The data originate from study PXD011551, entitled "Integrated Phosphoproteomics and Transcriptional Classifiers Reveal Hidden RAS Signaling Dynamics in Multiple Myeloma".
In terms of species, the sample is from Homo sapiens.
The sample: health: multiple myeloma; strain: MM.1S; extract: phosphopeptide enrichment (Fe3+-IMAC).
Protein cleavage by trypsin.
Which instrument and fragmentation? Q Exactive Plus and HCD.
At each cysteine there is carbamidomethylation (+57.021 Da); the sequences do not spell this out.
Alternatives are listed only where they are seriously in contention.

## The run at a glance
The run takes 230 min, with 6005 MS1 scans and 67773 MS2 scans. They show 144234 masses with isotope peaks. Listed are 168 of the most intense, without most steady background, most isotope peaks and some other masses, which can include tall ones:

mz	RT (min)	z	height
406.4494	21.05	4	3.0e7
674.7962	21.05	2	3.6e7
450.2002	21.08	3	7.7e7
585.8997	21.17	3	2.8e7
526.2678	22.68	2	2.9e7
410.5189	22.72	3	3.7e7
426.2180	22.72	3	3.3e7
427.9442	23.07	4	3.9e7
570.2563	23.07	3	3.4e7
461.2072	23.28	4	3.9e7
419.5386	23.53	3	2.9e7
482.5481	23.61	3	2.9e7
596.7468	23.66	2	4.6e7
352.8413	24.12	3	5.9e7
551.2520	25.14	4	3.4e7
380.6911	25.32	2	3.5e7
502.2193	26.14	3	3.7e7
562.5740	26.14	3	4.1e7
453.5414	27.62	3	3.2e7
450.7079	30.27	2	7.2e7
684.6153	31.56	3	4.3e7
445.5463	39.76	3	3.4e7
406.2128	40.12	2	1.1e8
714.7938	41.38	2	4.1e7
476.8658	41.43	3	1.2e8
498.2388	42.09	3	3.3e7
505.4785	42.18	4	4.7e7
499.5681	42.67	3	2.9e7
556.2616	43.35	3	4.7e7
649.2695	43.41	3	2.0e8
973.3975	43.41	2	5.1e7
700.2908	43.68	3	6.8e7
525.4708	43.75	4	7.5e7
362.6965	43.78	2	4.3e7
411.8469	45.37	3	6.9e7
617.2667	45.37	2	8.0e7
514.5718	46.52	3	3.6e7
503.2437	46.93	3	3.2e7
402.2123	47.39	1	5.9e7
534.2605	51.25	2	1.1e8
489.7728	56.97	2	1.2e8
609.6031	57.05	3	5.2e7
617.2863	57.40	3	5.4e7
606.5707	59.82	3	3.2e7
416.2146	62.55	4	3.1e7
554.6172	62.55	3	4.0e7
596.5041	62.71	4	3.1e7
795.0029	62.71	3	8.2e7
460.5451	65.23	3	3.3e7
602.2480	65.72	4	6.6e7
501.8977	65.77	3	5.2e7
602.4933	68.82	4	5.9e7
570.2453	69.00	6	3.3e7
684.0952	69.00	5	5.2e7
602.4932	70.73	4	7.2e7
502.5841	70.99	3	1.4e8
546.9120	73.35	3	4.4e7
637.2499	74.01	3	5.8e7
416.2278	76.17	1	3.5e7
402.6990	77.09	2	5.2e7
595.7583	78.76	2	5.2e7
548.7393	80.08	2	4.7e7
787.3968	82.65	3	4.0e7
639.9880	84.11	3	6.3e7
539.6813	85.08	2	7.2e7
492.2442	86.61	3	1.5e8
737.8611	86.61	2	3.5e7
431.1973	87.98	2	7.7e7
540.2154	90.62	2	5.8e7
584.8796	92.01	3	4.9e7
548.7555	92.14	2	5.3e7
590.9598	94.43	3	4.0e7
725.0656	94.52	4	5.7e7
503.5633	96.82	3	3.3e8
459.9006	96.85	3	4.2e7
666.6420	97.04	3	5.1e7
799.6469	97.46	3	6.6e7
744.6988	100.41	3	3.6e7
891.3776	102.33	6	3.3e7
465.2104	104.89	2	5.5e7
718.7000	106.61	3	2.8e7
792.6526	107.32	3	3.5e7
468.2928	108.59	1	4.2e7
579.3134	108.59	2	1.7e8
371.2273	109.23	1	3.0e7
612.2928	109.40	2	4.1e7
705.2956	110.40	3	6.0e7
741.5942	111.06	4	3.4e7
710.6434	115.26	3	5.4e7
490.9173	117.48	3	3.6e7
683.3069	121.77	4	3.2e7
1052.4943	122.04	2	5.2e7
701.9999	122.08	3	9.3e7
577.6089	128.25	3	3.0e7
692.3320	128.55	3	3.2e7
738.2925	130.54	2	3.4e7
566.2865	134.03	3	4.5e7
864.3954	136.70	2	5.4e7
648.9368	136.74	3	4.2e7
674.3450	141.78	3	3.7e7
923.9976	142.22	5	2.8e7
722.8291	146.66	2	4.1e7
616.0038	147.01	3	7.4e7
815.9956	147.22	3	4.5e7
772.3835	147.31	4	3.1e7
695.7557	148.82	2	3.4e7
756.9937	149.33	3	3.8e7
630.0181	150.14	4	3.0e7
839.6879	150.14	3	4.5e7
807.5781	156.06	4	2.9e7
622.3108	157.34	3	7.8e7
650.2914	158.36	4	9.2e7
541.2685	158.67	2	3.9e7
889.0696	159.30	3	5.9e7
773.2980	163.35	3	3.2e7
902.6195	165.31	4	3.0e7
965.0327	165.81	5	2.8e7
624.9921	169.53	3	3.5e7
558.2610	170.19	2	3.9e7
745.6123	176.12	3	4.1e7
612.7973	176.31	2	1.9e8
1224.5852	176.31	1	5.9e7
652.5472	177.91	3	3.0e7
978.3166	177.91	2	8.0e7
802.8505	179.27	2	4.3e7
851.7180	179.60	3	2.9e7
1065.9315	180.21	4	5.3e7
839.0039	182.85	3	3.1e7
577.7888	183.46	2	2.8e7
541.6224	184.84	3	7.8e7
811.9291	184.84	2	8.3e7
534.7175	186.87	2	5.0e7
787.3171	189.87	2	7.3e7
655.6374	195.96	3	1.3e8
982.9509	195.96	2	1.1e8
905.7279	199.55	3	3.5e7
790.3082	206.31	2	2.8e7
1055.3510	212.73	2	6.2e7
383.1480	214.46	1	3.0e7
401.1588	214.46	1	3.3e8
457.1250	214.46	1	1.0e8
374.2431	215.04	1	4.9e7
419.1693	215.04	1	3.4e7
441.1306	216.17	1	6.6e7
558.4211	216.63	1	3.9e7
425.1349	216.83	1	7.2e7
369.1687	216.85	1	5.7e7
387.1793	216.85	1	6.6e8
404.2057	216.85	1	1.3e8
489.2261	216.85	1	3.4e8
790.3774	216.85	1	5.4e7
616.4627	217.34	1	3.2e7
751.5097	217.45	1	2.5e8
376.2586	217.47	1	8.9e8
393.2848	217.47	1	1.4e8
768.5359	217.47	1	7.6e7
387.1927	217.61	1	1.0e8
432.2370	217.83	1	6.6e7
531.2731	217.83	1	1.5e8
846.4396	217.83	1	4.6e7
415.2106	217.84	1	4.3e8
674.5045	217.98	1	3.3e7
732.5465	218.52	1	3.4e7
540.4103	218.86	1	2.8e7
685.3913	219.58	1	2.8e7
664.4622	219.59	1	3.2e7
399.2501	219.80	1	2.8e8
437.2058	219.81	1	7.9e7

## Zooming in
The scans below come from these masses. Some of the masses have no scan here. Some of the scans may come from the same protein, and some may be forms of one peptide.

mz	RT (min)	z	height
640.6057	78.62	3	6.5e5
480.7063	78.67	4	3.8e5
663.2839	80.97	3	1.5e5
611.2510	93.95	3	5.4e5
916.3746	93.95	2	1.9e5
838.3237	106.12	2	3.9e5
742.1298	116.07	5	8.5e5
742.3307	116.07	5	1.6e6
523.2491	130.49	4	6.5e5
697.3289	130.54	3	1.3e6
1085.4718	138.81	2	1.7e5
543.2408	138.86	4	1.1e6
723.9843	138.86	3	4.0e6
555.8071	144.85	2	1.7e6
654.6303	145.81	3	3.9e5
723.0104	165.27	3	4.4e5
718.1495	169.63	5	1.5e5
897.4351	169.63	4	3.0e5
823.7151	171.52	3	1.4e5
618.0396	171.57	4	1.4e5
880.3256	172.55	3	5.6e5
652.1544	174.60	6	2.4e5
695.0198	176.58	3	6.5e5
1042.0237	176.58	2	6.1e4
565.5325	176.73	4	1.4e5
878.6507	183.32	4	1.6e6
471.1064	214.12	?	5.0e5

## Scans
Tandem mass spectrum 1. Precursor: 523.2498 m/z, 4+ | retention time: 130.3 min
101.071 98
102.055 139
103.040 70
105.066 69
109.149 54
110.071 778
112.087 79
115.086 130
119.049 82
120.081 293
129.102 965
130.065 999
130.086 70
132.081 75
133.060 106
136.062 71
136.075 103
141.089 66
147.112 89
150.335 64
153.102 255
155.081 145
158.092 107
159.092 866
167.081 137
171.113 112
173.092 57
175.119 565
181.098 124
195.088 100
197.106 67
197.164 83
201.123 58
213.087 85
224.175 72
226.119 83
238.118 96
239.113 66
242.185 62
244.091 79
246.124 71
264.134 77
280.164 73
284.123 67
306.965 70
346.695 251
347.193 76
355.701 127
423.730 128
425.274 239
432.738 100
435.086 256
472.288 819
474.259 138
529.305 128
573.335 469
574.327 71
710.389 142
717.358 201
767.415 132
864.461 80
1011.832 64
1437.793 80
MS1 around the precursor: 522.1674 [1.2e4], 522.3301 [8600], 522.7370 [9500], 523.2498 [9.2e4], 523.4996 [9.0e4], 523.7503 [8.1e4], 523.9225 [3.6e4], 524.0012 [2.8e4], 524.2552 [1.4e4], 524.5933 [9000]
Ion assignments: [(101.07, "Imm-Q"), (102.06, "Imm-E"), (110.07, "Imm-H"), (112.09, "Imm-R-17"), (155.08, "internal PG"), (158.09, "y1-17"), (159.09, "Imm-W"), (175.12, "y1"), (195.09, "internal GH"), (201.12, "internal LS"), (224.18, "b2-18"), (239.11, "internal HT"), (242.19, "b2"), (244.09, "internal DQ"), (346.70, "y6-18^2"), (355.70, "y6^2"), (423.73, "y8-18^2"), (432.74, "y8^2"), (472.29, "y4"), (474.26, "y9-98^2"), (573.34, "y5"), (710.39, "y6"), (717.36, "b6"), (767.42, "y7"), (864.46, "y8")]
Sequences that fit:
- KLSSWDQAET(ph)PGHTPSLR 99%

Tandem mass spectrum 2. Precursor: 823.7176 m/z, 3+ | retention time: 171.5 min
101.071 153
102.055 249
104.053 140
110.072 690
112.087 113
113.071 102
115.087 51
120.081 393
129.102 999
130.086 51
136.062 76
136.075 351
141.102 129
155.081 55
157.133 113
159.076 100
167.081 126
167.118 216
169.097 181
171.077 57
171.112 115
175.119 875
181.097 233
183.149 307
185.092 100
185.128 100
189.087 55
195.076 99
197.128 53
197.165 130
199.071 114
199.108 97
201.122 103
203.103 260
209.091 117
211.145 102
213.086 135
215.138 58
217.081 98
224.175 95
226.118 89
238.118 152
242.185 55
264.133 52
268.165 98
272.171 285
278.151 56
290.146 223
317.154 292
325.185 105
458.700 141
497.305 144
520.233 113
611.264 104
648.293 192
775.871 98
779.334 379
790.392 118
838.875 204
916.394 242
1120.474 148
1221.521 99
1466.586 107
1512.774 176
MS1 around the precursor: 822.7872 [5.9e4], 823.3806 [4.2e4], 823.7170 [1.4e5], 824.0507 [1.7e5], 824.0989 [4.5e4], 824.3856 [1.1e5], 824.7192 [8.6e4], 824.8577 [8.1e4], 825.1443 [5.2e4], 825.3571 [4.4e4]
Ion assignments: [(101.07, "Imm-Q"), (102.06, "Imm-E"), (104.05, "Imm-M"), (110.07, "Imm-H"), (112.09, "Imm-R-17"), (120.08, "Imm-F"), (175.12, "y1"), (224.18, "b2-18"), (242.19, "b2"), (268.17, "internal PLG"), (290.15, "y2"), (325.19, "internal PLGG"), (458.70, "y7^2"), (497.31, "b5-98"), (520.23, "y4"), (611.26, "y10^2"), (648.29, "y5"), (779.33, "y6"), (838.88, "y15^2"), (916.39, "y7"), (1120.47, "y9"), (1221.52, "y10"), (1466.59, "y13")]
Sequences that fit:
- KLTAT(ph)PTPLGGMTGFHMQTEDR 65%
- KLTATPT(ph)PLGGMTGFHMQTEDR 15%
- KLT(ph)ATPTPLGGMTGFHMQTEDR 15%
The doubt is over which residue is modified.

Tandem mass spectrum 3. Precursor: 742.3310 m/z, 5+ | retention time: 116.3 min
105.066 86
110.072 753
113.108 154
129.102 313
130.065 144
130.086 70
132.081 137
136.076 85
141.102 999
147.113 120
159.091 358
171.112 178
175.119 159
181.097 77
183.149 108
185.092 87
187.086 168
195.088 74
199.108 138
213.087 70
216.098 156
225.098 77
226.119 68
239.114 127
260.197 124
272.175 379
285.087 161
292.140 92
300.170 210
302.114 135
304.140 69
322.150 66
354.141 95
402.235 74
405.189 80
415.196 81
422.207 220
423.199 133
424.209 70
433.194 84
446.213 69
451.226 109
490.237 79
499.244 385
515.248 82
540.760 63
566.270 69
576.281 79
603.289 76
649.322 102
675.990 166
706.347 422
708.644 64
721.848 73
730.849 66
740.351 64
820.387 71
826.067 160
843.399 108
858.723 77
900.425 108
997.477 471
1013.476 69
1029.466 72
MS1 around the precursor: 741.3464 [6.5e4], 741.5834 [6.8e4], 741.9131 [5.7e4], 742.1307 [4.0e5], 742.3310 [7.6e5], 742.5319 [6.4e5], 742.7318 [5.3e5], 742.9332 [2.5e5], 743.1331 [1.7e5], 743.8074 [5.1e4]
Ion assignments: [(110.07, "Imm-H"), (159.09, "Imm-W"), (171.11, "internal PT-28"), (175.12, "y1"), (181.10, "internal PT-18"), (185.09, "internal PS"), (195.09, "internal GH"), (199.11, "internal PT"), (213.09, "internal DP"), (225.10, "internal SH"), (226.12, "internal PAG"), (272.18, "a2"), (292.14, "internal PGH"), (300.17, "b2"), (302.11, "internal WD"), (304.14, "internal PSH-18"), (322.15, "internal PSH"), (415.20, "b3"), (422.21, "y9^2"), (423.20, "internal TPSH"), (490.24, "y11-18^2"), (499.24, "y11^2"), (540.76, "y12-98^2"), (576.28, "y13-98^2"), (649.32, "y7"), (706.35, "y8"), (708.64, "y22^3"), (721.85, "y16-98^2"), (820.39, "b17-98^2"), (843.40, "y9"), (900.43, "y10"), (997.48, "y11"), (1013.48, "y22-98^2")]
Sequences that fit:
- IWDPTPSHT(ph)PAGAATPGRGDTPGHAT(ph)PGHGGATSSAR selected as M+1 25%
- IWDPT(ph)PSHTPAGAATPGRGDTPGHAT(ph)PGHGGATSSAR selected as M+1 20%
- IWDPTPSHTPAGAAT(ph)PGRGDTPGHAT(ph)PGHGGATSSAR selected as M+1 15%
- IWDPTPS(ph)HTPAGAATPGRGDTPGHAT(ph)PGHGGATSSAR selected as M+1 10%
The doubt is over which residue is modified.

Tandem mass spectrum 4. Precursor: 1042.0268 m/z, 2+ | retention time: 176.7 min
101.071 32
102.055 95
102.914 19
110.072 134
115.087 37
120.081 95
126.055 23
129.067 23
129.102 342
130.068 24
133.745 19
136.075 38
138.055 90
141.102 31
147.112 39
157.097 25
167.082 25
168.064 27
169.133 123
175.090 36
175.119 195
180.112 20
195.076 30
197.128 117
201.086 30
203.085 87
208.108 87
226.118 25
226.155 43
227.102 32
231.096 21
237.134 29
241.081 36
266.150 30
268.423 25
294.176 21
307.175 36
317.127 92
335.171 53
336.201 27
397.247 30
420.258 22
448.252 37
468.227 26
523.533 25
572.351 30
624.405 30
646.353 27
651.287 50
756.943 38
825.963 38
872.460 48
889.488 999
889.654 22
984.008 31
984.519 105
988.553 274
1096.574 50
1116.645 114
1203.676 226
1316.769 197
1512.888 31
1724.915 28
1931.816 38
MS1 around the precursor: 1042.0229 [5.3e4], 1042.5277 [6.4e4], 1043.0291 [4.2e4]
Ion assignments: [(101.07, "Imm-Q"), (136.08, "Imm-Y"), (169.13, "internal PV-28"), (175.09, "a2"), (175.12, "y1"), (197.13, "internal PV"), (203.09, "b2"), (317.13, "b3"), (397.25, "internal PVLS"), (572.35, "y5"), (624.41, "internal PVLSKV"), (756.94, "y14^2"), (872.46, "y8-17"), (889.49, "y8"), (988.55, "y9"), (1096.57, "b11-98"), (1116.65, "y10"), (1203.68, "y11"), (1316.77, "y12"), (1512.89, "y14")]
Sequences that fit:
- MANSS(ph)PVLSKVPGYGLQVR 60%
- MANS(ph)SPVLSKVPGYGLQVR 35%
The doubt is over which residue is modified.

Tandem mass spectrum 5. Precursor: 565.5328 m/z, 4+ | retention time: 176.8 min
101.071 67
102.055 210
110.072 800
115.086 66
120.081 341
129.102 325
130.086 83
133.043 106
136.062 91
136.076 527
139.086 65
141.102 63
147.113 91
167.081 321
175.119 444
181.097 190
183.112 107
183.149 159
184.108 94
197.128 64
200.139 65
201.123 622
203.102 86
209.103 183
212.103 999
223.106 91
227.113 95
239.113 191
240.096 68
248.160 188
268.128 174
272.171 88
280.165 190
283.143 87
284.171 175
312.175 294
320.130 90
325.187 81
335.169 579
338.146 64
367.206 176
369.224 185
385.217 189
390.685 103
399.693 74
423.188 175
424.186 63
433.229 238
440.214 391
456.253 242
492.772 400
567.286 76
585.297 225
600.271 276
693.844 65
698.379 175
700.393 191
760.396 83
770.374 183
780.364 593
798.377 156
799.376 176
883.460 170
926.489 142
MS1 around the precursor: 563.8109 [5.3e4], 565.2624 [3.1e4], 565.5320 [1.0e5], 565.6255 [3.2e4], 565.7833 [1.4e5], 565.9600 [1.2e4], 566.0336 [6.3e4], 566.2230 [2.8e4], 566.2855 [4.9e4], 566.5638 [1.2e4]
Ion assignments: [(102.06, "Imm-E"), (110.07, "Imm-H"), (129.10, "y1-18"), (130.09, "y1-17"), (147.11, "y1"), (184.11, "y3-18^2"), (227.11, "b2-17"), (248.16, "y2"), (325.19, "internal IPN"), (338.15, "internal EAH"), (367.21, "y3-18"), (385.22, "y3"), (399.69, "b8-98^2"), (440.21, "internal PNLD"), (456.25, "y4"), (567.29, "y5-18"), (585.30, "y5"), (600.27, "b6-98"), (698.38, "y6"), (798.38, "b8-98"), (926.49, "y8")]
Sequences that fit:
- SRESAS(ph)PTIPNLDLLEAHTK 70%
- SRES(ph)ASPTIPNLDLLEAHTK 15%
- S(ph)RESASPTIPNLDLLEAHTK 5%
The doubt is over which residue is modified.

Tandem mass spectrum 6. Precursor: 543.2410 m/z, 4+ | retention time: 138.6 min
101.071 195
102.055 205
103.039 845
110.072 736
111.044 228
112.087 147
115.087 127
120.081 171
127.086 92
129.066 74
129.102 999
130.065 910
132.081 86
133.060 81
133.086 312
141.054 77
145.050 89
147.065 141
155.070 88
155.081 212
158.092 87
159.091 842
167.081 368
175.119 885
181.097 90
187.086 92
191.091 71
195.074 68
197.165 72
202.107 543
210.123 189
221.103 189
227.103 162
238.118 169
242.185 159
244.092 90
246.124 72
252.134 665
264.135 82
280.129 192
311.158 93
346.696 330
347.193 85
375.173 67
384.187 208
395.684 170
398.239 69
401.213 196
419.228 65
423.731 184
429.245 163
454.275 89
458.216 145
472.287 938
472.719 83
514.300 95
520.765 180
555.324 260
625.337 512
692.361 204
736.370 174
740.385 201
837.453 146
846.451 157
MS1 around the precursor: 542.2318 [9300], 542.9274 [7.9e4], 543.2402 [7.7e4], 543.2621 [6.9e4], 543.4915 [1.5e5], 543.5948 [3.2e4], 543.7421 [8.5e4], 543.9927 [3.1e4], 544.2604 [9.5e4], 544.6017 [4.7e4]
Compared with scan 1, this peptide measures about 79.96 Da heavier. The peaks in common include that scan's b2, y1 and y4. Shifted by that mass, divided by the ion's charge: scan 1's y6^2 to 395.68, y8^2 to 472.72.
Ion assignments: [(101.07, "Imm-Q"), (102.06, "Imm-E"), (110.07, "Imm-H"), (112.09, "Imm-R-17"), (158.09, "y1-17"), (159.09, "Imm-W"), (175.12, "y1"), (242.19, "b2"), (346.70, "y6-98^2"), (395.68, "y6^2"), (398.24, "b4-18"), (423.73, "y8-98^2"), (454.28, "y4-18"), (472.29, "y4"), (472.72, "y8^2"), (555.32, "y5-98"), (846.45, "y8-98")]
Sequences that fit:
- KLSSWDQAET(ph)PGHT(ph)PSLR 65%
- KLS(ph)SWDQAETPGHT(ph)PSLR 10%
- KLSS(ph)WDQAETPGHT(ph)PSLR 10%
The doubt is over which residue is modified.

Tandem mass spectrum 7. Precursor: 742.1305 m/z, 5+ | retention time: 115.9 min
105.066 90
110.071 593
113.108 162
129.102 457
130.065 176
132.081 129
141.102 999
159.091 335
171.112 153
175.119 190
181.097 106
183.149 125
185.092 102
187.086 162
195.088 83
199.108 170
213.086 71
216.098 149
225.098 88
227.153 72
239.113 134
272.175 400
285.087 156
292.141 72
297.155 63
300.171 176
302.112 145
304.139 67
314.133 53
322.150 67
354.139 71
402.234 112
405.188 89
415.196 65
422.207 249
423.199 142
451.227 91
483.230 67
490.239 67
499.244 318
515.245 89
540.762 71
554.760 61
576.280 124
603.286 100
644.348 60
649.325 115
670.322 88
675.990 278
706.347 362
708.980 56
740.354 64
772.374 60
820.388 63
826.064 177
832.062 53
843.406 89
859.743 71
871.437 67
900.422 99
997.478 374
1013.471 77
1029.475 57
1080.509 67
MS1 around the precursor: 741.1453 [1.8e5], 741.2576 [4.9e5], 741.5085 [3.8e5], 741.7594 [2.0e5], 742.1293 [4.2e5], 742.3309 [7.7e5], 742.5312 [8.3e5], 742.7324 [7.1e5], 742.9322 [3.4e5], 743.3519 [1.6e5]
Ion assignments: [(110.07, "Imm-H"), (159.09, "Imm-W"), (175.12, "y1"), (272.18, "a2"), (292.14, "internal PGH"), (297.16, "internal PAGA"), (300.17, "b2"), (304.14, "internal PSH-18"), (314.13, "internal DPT"), (322.15, "internal PSH"), (415.20, "b3"), (422.21, "y9^2"), (423.20, "internal TPSH"), (483.23, "internal PGRGD"), (490.24, "y11-18^2"), (499.24, "y11^2"), (540.76, "y12-98^2"), (576.28, "y13-98^2"), (649.33, "y7"), (706.35, "y8"), (772.37, "y17-98^2"), (820.39, "b17-98^2"), (843.41, "y9"), (900.42, "y10"), (997.48, "y11"), (1080.51, "y12-98")]
Sequences that fit:
- IWDPTPSHT(ph)PAGAATPGRGDTPGHAT(ph)PGHGGATSSAR 30%
- IWDPT(ph)PSHTPAGAATPGRGDTPGHAT(ph)PGHGGATSSAR 25%
- IWDPTPSHTPAGAAT(ph)PGRGDTPGHAT(ph)PGHGGATSSAR 20%
- IWDPTPS(ph)HTPAGAATPGRGDTPGHAT(ph)PGHGGATSSAR 10%
The doubt is over which residue is modified.

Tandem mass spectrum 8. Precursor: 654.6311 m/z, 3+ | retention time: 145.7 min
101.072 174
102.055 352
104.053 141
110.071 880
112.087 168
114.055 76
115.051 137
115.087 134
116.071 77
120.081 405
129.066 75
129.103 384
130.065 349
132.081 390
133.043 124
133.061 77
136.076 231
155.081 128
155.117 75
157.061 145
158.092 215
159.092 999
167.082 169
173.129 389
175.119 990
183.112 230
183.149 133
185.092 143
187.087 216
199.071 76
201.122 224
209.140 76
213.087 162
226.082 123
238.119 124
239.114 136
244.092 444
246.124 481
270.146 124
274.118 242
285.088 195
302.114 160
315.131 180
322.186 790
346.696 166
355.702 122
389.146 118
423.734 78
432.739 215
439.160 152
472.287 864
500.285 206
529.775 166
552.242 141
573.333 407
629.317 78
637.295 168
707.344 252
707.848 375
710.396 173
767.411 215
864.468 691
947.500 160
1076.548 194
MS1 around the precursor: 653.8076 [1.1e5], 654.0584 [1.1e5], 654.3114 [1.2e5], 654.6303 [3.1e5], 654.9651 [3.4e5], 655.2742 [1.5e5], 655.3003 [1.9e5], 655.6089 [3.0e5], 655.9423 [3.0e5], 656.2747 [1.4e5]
Against scan 1, the neutral mass is about 128.10 Da lighter. The peaks in common include that scan's y1, y4, y5, y6, y6^2, y7, y8 and y8^2.
Ion assignments: [(101.07, "Imm-Q"), (102.06, "Imm-E"), (110.07, "Imm-H"), (112.09, "Imm-R-17"), (155.08, "internal PG"), (158.09, "y1-17"), (159.09, "Imm-W"), (167.08, "internal PS-18"), (173.13, "a2"), (175.12, "y1"), (183.11, "b2-18"), (185.09, "internal PS"), (201.12, "b2"), (239.11, "internal HT"), (244.09, "internal DQ"), (246.12, "internal SW-28"), (270.15, "b3-18"), (274.12, "internal SW"), (302.11, "internal WD"), (315.13, "internal DQA"), (346.70, "y6-18^2"), (355.70, "y6^2"), (389.15, "internal SWD"), (423.73, "y8-18^2"), (432.74, "y8^2"), (472.29, "y4"), (573.33, "y5"), (710.40, "y6"), (767.41, "y7"), (864.47, "y8"), (947.50, "y9-98"), (1076.55, "y10-98")]
Sequences that fit:
- LSSWDQAET(ph)PGHTPSLR 95%

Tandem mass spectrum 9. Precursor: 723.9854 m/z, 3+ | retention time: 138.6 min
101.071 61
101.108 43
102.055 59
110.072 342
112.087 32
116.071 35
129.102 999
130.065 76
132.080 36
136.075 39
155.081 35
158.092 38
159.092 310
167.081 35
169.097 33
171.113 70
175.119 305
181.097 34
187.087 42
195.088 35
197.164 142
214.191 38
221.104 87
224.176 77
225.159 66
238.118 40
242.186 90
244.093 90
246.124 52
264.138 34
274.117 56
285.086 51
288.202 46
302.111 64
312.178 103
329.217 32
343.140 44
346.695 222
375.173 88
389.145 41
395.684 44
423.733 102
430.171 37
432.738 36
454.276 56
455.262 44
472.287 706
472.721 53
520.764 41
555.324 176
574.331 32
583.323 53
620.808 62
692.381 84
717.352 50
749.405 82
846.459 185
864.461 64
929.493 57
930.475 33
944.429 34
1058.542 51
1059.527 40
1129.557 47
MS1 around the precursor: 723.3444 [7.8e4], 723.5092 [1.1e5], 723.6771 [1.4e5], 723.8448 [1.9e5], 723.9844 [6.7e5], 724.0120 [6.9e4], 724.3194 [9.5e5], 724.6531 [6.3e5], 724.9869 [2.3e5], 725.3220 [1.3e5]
Against scan 1, this peptide measures about 79.96 Da heavier. Recurring here: that scan's b2, b6, y1 and y4. Shifted by that mass, divided by the ion's charge: that scan's y6^2 to 395.68, y8 to 944.43, y8^2 to 472.72.
Ion assignments: [(101.07, "Imm-Q"), (101.11, "a1"), (102.06, "Imm-E"), (110.07, "Imm-H"), (112.09, "Imm-R-17"), (155.08, "internal PG"), (158.09, "y1-17"), (159.09, "Imm-W"), (175.12, "y1"), (195.09, "internal GH"), (214.19, "a2"), (224.18, "b2-18"), (225.16, "b2-17"), (242.19, "b2"), (244.09, "internal DQ"), (246.12, "internal SW-28"), (274.12, "internal SW"), (288.20, "y2"), (302.11, "internal WD"), (329.22, "b3"), (346.70, "y6-98^2"), (389.15, "internal SWD"), (395.68, "y6^2"), (423.73, "y8-98^2"), (430.17, "internal WDQ"), (454.28, "y4-18"), (455.26, "y4-17"), (472.29, "y4"), (472.72, "y8^2"), (555.32, "y5-98"), (692.38, "y6-98"), (717.35, "b6"), (749.41, "y7-98"), (846.46, "y8-98"), (944.43, "y8")]
Sequences that fit:
- KLSSWDQAET(ph)PGHT(ph)PSLR 98%

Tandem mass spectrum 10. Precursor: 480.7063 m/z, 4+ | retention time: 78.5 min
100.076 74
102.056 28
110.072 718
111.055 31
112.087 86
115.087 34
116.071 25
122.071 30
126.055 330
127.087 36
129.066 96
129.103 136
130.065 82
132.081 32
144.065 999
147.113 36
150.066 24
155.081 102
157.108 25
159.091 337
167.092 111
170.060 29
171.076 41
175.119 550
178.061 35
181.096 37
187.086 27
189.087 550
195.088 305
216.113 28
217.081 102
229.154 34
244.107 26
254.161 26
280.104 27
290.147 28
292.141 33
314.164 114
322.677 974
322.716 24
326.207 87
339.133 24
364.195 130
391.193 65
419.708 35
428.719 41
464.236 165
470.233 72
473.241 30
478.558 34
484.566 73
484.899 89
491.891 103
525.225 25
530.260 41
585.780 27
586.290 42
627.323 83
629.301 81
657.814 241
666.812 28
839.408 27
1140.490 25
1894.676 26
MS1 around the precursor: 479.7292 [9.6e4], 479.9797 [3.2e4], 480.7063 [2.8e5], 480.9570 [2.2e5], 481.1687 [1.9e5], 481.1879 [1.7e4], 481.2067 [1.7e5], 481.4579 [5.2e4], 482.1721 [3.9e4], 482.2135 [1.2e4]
Ion assignments: [(102.06, "Imm-E"), (110.07, "Imm-H"), (112.09, "Imm-R-17"), (127.09, "internal PG-28"), (155.08, "internal PG"), (157.11, "y1-18"), (159.09, "Imm-W"), (167.09, "internal GH-28"), (175.12, "y1"), (189.09, "a2"), (195.09, "internal GH"), (216.11, "internal GW-28"), (217.08, "b2"), (244.11, "internal GW"), (254.16, "internal PR"), (290.15, "y2"), (292.14, "internal PGH"), (314.16, "y5-17^2"), (322.68, "y5^2"), (364.20, "y6-98^2"), (391.19, "y3"), (428.72, "y7-98^2"), (464.24, "y8-98^2"), (470.23, "internal PRTD"), (585.78, "y10-98^2"), (627.32, "y5-17"), (629.30, "y11-98^2"), (657.81, "y12-98^2")]
Sequences that fit:
- DTPGHGSGWAET(ph)PRTDR 99%

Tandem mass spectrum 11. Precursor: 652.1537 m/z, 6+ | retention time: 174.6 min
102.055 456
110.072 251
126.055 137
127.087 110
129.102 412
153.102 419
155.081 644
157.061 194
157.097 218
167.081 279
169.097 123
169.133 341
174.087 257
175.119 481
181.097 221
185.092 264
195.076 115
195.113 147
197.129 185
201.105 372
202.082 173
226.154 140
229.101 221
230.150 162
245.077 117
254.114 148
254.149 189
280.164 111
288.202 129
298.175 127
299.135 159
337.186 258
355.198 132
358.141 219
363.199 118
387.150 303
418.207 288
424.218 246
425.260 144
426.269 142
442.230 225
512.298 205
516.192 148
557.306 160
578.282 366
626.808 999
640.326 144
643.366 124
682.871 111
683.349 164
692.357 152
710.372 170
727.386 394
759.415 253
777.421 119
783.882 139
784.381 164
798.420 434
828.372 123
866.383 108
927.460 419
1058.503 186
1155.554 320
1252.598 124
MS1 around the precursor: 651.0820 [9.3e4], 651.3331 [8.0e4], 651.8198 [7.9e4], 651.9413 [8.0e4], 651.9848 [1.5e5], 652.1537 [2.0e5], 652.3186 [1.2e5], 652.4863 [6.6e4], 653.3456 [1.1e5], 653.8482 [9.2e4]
Ion assignments: none made
Sequences that fit: unknown

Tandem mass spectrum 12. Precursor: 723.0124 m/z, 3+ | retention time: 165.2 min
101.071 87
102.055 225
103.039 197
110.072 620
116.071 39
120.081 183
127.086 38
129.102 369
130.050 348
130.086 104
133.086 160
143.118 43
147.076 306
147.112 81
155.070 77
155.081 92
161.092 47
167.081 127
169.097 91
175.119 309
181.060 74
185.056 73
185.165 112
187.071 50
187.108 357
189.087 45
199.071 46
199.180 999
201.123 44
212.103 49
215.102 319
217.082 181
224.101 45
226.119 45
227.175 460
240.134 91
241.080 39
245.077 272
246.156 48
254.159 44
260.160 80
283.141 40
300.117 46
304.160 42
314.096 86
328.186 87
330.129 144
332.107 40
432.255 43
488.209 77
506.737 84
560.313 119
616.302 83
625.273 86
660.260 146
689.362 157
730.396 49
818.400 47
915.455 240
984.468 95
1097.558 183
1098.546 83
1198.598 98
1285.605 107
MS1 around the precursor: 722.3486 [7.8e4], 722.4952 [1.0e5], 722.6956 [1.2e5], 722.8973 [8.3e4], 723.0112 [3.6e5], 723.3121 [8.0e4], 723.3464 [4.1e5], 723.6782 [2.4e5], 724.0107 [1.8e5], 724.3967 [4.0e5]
Ion assignments: [(101.07, "Imm-Q"), (102.06, "Imm-E"), (175.12, "y1"), (199.18, "a2"), (227.18, "b2"), (304.16, "y2"), (314.10, "internal DES-18"), (328.19, "internal LVD"), (330.13, "internal DVD"), (332.11, "internal DES"), (432.26, "y3"), (560.31, "y4"), (689.36, "y5"), (818.40, "y6"), (915.46, "y7"), (984.47, "y8-98"), (1097.56, "y9-98"), (1198.60, "y10-98")]
Sequences that fit:
- LLVDVDESTLS(ph)PEEQKER 99%

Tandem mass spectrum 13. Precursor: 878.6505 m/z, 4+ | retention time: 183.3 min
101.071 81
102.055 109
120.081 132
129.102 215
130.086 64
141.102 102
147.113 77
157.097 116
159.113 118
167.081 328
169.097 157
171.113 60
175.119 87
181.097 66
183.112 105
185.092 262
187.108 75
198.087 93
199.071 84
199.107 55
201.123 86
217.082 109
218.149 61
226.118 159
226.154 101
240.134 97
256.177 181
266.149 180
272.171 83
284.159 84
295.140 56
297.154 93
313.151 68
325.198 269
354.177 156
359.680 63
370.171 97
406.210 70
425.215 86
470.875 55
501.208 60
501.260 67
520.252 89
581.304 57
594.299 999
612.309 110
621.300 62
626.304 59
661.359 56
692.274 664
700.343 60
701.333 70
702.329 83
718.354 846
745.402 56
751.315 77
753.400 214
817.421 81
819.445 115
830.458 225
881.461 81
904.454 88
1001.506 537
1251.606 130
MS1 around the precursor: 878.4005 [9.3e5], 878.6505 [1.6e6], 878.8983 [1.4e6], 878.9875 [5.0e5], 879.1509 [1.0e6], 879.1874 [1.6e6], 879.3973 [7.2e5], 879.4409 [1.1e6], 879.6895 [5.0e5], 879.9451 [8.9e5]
Ion assignments: [(101.07, "Imm-Q"), (102.06, "Imm-E"), (120.08, "b2-17^2"), (129.10, "y1-18"), (130.09, "y1-17"), (141.10, "internal PA-28"), (147.11, "y1"), (157.10, "internal PS-28"), (159.11, "internal SV-28"), (167.08, "internal PS-18"), (169.10, "internal PA"), (171.11, "internal PT-28"), (181.10, "internal PT-18"), (185.09, "internal PS"), (187.11, "internal SV"), (199.07, "internal SE-18"), (199.11, "internal PT"), (201.12, "y2-17"), (217.08, "internal SE"), (218.15, "y2"), (226.15, "internal PK"), (256.18, "b2"), (266.15, "internal VPS-18"), (284.16, "internal VPS"), (295.14, "internal PTN-18"), (297.15, "internal PAQ"), (313.15, "internal PTN"), (325.20, "b3-98"), (359.68, "y7^2"), (370.17, "internal PTNG"), (406.21, "y4"), (501.21, "internal PTNGM"), (501.26, "y10^2"), (520.25, "y5"), (581.30, "internal PKPGSN"), (594.30, "b6-98"), (621.30, "y6"), (692.27, "b6"), (700.34, "y7-18"), (701.33, "y7-17"), (718.35, "y7"), (751.32, "b14-98^2"), (817.42, "y8"), (819.45, "b8-98"), (904.45, "y9"), (1001.51, "y10")]
Sequences that fit:
- RVS(ph)GPDPKPGSNCS(ph)PAQSVLSEVPSVPTNGMAK selected as M+1 65%
- RVS(ph)GPDPKPGS(ph)NCSPAQSVLSEVPSVPTNGMAK selected as M+1 20%
The doubt is over which residue is modified.

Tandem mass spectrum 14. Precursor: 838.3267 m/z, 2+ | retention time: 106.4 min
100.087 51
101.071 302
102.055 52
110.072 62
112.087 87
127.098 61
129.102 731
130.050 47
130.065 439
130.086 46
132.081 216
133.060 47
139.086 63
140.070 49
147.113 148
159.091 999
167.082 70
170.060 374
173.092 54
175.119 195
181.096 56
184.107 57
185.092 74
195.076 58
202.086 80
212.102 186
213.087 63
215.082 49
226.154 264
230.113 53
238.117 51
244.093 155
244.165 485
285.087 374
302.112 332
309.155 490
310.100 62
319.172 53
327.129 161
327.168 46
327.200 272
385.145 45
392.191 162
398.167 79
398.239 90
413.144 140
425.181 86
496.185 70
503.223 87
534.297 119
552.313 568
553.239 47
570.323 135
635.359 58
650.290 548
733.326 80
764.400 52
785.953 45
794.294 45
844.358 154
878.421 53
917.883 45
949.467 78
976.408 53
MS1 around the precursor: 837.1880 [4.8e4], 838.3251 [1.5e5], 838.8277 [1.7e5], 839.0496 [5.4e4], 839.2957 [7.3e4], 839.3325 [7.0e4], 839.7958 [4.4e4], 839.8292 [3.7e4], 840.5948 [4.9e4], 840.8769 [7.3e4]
Ion assignments: [(101.07, "Imm-Q"), (129.10, "y1-18"), (130.09, "y1-17"), (147.11, "y1"), (159.09, "Imm-W"), (226.15, "y2-18"), (244.17, "y2"), (302.11, "b2"), (327.20, "y3-98"), (398.24, "y4-98"), (413.14, "b3-17"), (425.18, "y3"), (552.31, "y6-98"), (553.24, "y5"), (650.29, "y6"), (733.33, "y7-98"), (976.41, "y9-98")]
Sequences that fit:
- WDQTADQT(ph)PGAT(ph)PK 90%
- WDQT(ph)ADQTPGAT(ph)PK 5%
The doubt is over which residue is modified.

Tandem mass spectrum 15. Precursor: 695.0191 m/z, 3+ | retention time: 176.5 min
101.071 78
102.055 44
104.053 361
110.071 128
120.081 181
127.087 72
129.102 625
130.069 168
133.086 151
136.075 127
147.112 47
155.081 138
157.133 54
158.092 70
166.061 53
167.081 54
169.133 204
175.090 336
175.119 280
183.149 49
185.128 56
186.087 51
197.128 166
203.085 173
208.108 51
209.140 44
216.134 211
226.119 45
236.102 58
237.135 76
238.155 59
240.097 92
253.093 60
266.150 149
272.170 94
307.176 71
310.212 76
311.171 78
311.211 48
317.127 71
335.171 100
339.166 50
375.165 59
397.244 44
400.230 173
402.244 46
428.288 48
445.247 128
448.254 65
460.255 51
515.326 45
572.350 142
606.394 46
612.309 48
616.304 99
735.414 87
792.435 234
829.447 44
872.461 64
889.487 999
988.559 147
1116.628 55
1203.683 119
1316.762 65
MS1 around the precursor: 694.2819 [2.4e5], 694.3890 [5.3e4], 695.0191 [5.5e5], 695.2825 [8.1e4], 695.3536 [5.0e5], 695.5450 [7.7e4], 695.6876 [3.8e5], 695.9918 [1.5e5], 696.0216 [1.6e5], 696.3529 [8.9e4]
Ion assignments: [(101.07, "Imm-Q"), (104.05, "Imm-M"), (127.09, "internal PG-28"), (136.08, "Imm-Y"), (155.08, "internal PG"), (158.09, "y1-17"), (169.13, "internal PV-28"), (175.09, "a2"), (175.12, "y1"), (186.09, "internal AN"), (197.13, "internal PV"), (203.09, "b2"), (216.13, "internal SK"), (310.21, "internal PVL"), (317.13, "b3"), (375.17, "internal PGYG"), (397.24, "internal PVLS"), (402.24, "y3"), (428.29, "internal VLSK"), (445.25, "y8^2"), (515.33, "y4"), (572.35, "y5"), (616.30, "internal PGYGLQ"), (735.41, "y6"), (792.44, "y7"), (872.46, "y8-17"), (889.49, "y8"), (988.56, "y9"), (1203.68, "y11"), (1316.76, "y12")]
Sequences that fit:
- MANSS(ph)PVLSKVPGYGLQVR 80%
- MANS(ph)SPVLSKVPGYGLQVR 20%
The doubt is over which residue is modified.

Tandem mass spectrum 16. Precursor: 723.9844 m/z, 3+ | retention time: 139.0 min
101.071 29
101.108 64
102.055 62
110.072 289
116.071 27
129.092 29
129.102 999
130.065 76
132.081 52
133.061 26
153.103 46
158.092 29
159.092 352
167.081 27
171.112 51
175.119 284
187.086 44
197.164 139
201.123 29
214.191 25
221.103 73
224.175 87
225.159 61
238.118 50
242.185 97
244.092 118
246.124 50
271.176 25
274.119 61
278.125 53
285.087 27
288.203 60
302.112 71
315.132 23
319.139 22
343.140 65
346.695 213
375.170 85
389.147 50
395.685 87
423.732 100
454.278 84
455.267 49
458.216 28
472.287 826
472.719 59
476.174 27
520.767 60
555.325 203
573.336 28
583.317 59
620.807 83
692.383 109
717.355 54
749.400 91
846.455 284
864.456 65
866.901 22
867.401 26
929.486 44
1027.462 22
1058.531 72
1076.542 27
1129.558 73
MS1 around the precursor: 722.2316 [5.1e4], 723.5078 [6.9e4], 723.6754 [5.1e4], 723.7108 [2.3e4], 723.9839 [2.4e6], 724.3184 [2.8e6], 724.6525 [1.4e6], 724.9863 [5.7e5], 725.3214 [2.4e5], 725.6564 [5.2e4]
Same precursor as scan 9 and at about the same time. Shared peaks include scan 9's b2, b6, y1, y2, y4, y6^2 and y8^2.
Ion assignments: [(101.07, "Imm-Q"), (101.11, "a1"), (102.06, "Imm-E"), (110.07, "Imm-H"), (158.09, "y1-17"), (159.09, "Imm-W"), (175.12, "y1"), (201.12, "internal LS"), (214.19, "a2"), (224.18, "b2-18"), (225.16, "b2-17"), (242.19, "b2"), (244.09, "internal DQ"), (246.12, "internal SW-28"), (271.18, "y2-17"), (274.12, "internal SW"), (288.20, "y2"), (302.11, "internal WD"), (346.70, "y6-98^2"), (389.15, "internal SWD"), (395.69, "y6^2"), (423.73, "y8-98^2"), (454.28, "y4-18"), (455.27, "y4-17"), (472.29, "y4"), (472.72, "y8^2"), (476.17, "internal SSWD"), (555.33, "y5-98"), (692.38, "y6-98"), (717.36, "b6"), (749.40, "y7-98"), (846.46, "y8-98"), (1027.46, "y9-98")]
Sequences that fit:
- KLSSWDQAET(ph)PGHT(ph)PSLR 95%

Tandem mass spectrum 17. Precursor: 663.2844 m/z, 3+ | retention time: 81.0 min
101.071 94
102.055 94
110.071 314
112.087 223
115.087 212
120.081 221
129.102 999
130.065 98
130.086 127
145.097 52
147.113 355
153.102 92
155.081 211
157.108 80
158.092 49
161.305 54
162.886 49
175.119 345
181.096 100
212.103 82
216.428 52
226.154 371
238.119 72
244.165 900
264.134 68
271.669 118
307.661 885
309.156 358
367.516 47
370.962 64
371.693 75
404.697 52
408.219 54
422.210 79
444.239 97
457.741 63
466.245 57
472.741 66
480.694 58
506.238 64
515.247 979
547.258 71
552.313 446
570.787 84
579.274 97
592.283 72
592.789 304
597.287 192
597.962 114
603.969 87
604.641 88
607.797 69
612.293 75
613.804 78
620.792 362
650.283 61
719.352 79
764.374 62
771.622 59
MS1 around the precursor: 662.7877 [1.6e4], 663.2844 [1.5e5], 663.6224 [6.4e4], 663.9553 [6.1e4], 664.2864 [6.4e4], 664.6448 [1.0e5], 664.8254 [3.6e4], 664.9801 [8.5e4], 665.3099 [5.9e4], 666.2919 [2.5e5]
Against scan 14, the neutral mass is about 312.19 Da heavier. Recurring here: that scan's y1, y2 and y6.
Ion assignments: [(101.07, "Imm-Q"), (112.09, "Imm-R-17"), (129.10, "y1-18"), (130.09, "y1-17"), (147.11, "y1"), (155.08, "internal PG"), (157.11, "b2^2"), (226.15, "y2-18"), (244.17, "y2"), (307.66, "b4^2"), (371.69, "b5^2"), (422.21, "b6^2"), (506.24, "b8-18^2"), (515.25, "b8^2"), (552.31, "y6-98"), (579.27, "b9^2"), (597.29, "b4-17"), (620.79, "b10-98^2"), (650.28, "y6")]
Sequences that fit:
- RRWDQTADQT(ph)PGAT(ph)PK 99%

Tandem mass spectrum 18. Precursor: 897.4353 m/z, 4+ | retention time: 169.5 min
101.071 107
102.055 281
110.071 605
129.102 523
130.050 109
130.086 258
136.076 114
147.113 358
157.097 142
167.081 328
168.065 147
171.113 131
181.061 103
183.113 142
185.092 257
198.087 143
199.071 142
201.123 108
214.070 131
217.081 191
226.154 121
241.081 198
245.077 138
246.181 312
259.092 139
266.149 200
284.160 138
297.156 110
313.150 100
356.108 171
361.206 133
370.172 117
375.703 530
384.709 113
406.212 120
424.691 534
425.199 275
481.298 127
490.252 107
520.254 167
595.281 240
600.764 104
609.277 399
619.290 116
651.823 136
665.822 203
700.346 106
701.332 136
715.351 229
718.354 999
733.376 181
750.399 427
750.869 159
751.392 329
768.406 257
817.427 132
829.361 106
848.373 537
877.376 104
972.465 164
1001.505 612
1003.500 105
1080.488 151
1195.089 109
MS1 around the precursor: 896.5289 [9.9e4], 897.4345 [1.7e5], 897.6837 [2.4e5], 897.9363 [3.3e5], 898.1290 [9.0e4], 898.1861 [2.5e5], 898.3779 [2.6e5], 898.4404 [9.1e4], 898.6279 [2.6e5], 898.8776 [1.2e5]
Ion assignments: [(101.07, "Imm-Q"), (102.06, "Imm-E"), (129.10, "y1-18"), (130.09, "y1-17"), (147.11, "y1"), (157.10, "internal SP-28"), (167.08, "internal SP-18"), (185.09, "internal SP"), (199.07, "internal SE-18"), (201.12, "y2-17"), (217.08, "internal SE"), (226.15, "internal PK"), (266.15, "internal VPS-18"), (284.16, "internal VPS"), (297.16, "internal PAQ"), (313.15, "internal PTN"), (370.17, "internal PTNG"), (375.70, "b7-98^2"), (406.21, "y4"), (424.69, "b7^2"), (481.30, "b4-98"), (520.25, "y5"), (700.35, "y7-18"), (701.33, "y7-17"), (718.35, "y7"), (750.40, "b7-98"), (817.43, "y8"), (829.36, "b15-18^2"), (848.37, "b7"), (1001.51, "y10"), (1195.09, "b23-98^2")]
Sequences that fit:
- RRVS(ph)GPDPKPGSNCSPAQSVLSEVPSVPTNGMAK 90%

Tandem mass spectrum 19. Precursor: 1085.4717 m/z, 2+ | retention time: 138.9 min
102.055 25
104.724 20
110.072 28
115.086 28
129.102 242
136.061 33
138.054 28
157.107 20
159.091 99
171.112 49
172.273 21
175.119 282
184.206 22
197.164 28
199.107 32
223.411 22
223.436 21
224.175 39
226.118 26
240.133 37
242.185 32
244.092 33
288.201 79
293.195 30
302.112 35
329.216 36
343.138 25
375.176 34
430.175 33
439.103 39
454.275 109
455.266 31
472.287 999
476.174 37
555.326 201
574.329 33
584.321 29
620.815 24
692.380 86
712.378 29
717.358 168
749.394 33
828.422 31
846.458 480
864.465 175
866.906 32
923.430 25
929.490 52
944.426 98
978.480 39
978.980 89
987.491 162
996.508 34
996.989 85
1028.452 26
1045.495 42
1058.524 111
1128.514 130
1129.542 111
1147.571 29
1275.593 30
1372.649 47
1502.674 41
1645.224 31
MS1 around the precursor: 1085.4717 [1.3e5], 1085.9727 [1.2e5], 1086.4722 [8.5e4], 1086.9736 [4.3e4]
The same neutral mass as scan 16, in a different charge state and at about the same time. Recurring here: that scan's b2, b6, y1, y2 and y4.
Ion assignments: [(102.06, "Imm-E"), (110.07, "Imm-H"), (157.11, "y1-18"), (159.09, "Imm-W"), (175.12, "y1"), (224.18, "b2-18"), (242.19, "b2"), (244.09, "internal DQ"), (288.20, "y2"), (302.11, "internal WD"), (329.22, "b3"), (454.28, "y4-18"), (455.27, "y4-17"), (472.29, "y4"), (476.17, "internal SSWD"), (555.33, "y5-98"), (584.32, "b5-18"), (692.38, "y6-98"), (717.36, "b6"), (749.39, "y7-98"), (846.46, "y8-98"), (944.43, "y8"), (1028.45, "b9-17"), (1045.50, "b9"), (1128.51, "b10-98")]
Sequences that fit:
- KLSSWDQAET(ph)PGHT(ph)PSLR 95%

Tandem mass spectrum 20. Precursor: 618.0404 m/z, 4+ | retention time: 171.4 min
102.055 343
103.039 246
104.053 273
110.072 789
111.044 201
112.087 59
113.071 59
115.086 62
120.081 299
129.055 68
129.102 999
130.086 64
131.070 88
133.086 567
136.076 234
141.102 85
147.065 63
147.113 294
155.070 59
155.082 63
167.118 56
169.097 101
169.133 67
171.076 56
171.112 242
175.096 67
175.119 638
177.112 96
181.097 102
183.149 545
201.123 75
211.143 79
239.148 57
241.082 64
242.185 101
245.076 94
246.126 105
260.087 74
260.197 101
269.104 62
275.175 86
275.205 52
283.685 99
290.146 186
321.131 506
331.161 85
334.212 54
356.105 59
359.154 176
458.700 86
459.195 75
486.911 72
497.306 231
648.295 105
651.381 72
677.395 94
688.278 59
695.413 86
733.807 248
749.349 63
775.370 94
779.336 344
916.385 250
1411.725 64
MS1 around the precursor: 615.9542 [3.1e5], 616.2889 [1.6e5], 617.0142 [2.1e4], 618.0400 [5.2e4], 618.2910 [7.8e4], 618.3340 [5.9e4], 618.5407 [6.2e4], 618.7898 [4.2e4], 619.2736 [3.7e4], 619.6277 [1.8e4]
Ion assignments: [(102.06, "Imm-E"), (104.05, "Imm-M"), (110.07, "Imm-H"), (112.09, "Imm-R-17"), (120.08, "Imm-F"), (175.12, "y1"), (242.19, "b2"), (290.15, "y2"), (359.15, "internal QTE"), (458.70, "y7^2"), (497.31, "b5-98"), (648.30, "y5"), (695.41, "b7-98"), (733.81, "y13^2"), (775.37, "b7-18"), (779.34, "y6"), (916.39, "y7")]
Sequences that fit:
- KLTAT(ph)PTPLGGMTGFHMQTEDR 65%
- KLT(ph)ATPTPLGGMTGFHMQTEDR 15%
- KLTATPT(ph)PLGGMTGFHMQTEDR 10%
The doubt is over which residue is modified.

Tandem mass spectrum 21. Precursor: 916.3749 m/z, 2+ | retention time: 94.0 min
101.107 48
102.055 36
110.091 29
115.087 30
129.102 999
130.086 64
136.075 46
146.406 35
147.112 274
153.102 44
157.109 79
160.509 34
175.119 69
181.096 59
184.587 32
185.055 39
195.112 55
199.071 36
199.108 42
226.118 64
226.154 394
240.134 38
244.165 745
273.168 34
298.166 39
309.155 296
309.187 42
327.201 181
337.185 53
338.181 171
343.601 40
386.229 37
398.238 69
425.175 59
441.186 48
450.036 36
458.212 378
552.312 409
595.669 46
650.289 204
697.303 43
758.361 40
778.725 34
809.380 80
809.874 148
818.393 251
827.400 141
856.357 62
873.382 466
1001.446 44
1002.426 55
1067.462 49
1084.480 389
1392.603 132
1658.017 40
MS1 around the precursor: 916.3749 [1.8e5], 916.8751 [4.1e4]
Compared with scan 17, the neutral mass is about 156.10 Da lighter. The peaks in common include that scan's y1, y2 and y6.
Ion assignments: [(101.11, "Imm-K"), (129.10, "y1-18"), (130.09, "y1-17"), (147.11, "y1"), (226.12, "internal PGA"), (226.15, "y2-18"), (244.17, "y2"), (327.20, "y3-98"), (398.24, "y4-98"), (425.18, "y3"), (441.19, "b3-17"), (458.21, "b3"), (552.31, "y6-98"), (650.29, "y6"), (758.36, "b6"), (856.36, "b7-17"), (873.38, "b7"), (1001.45, "b8"), (1084.48, "b9-98")]
Sequences that fit:
- RWDQTADQT(ph)PGAT(ph)PK 99%

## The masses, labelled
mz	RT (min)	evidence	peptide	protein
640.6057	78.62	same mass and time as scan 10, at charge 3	DTPGHGSGWAET(ph)PRTDR	SF3B1
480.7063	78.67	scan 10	DTPGHGSGWAET(ph)PRTDR	SF3B1
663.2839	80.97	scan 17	RRWDQTADQT(ph)PGAT(ph)PK	SF3B1
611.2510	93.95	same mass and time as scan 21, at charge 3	RWDQTADQT(ph)PGAT(ph)PK	SF3B1
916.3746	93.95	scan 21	RWDQTADQT(ph)PGAT(ph)PK	SF3B1
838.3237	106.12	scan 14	WDQTADQT(ph)PGAT(ph)PK (site uncertain)	SF3B1
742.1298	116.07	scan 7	IWDPTPSHT(ph)PAGAATPGRGDTPGHAT(ph)PGHGGATSSAR (site uncertain)	SF3B1
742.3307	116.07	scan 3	IWDPTPSHT(ph)PAGAATPGRGDTPGHAT(ph)PGHGGATSSAR selected as M+1 (only a guess)	SF3B1, if the peptide is right
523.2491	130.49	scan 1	KLSSWDQAET(ph)PGHTPSLR	SF3B1
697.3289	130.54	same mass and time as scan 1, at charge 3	KLSSWDQAET(ph)PGHTPSLR	SF3B1
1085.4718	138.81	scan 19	KLSSWDQAET(ph)PGHT(ph)PSLR	SF3B1
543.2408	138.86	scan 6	KLSSWDQAET(ph)PGHT(ph)PSLR (site uncertain)	SF3B1
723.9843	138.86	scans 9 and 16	KLSSWDQAET(ph)PGHT(ph)PSLR	SF3B1
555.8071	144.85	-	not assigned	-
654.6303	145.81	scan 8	LSSWDQAET(ph)PGHTPSLR	SF3B1
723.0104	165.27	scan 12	LLVDVDESTLS(ph)PEEQKER	SF3B1
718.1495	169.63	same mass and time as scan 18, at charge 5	RRVS(ph)GPDPKPGSNCSPAQSVLSEVPSVPTNGMAK	UBA1
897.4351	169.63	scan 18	RRVS(ph)GPDPKPGSNCSPAQSVLSEVPSVPTNGMAK	UBA1
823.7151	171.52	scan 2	KLTAT(ph)PTPLGGMTGFHMQTEDR (site uncertain)	SF3B1
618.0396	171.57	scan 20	KLTAT(ph)PTPLGGMTGFHMQTEDR (site uncertain)	SF3B1
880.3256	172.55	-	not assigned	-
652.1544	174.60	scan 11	not assigned	-
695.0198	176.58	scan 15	MANSS(ph)PVLSKVPGYGLQVR (site uncertain)	CWC25
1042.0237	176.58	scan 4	MANSS(ph)PVLSKVPGYGLQVR (site uncertain)	CWC25
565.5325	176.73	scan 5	SRESAS(ph)PTIPNLDLLEAHTK (site uncertain)	PHF2
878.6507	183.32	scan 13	RVS(ph)GPDPKPGSNCS(ph)PAQSVLSEVPSVPTNGMAK selected as M+1 (site uncertain)	UBA1
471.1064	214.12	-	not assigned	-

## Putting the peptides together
- Scans 1, 2, 6, 7, 8, 9, 10, 12, 14, 16, 17, 19, 20 and 21: 9 peptides of Splicing factor 3B subunit 1 (SF3B1, O75533). These scans cover residues 198-231, 253-289, 302-318, 430-451 and 478-495 of its 1304 residues. Scan 3 may belong here too.
- Scans 13 and 18: 2 peptides of Ubiquitin-like modifier-activating enzyme 1 (UBA1, P22314). These scans cover residues 10-43 of its 1058 residues.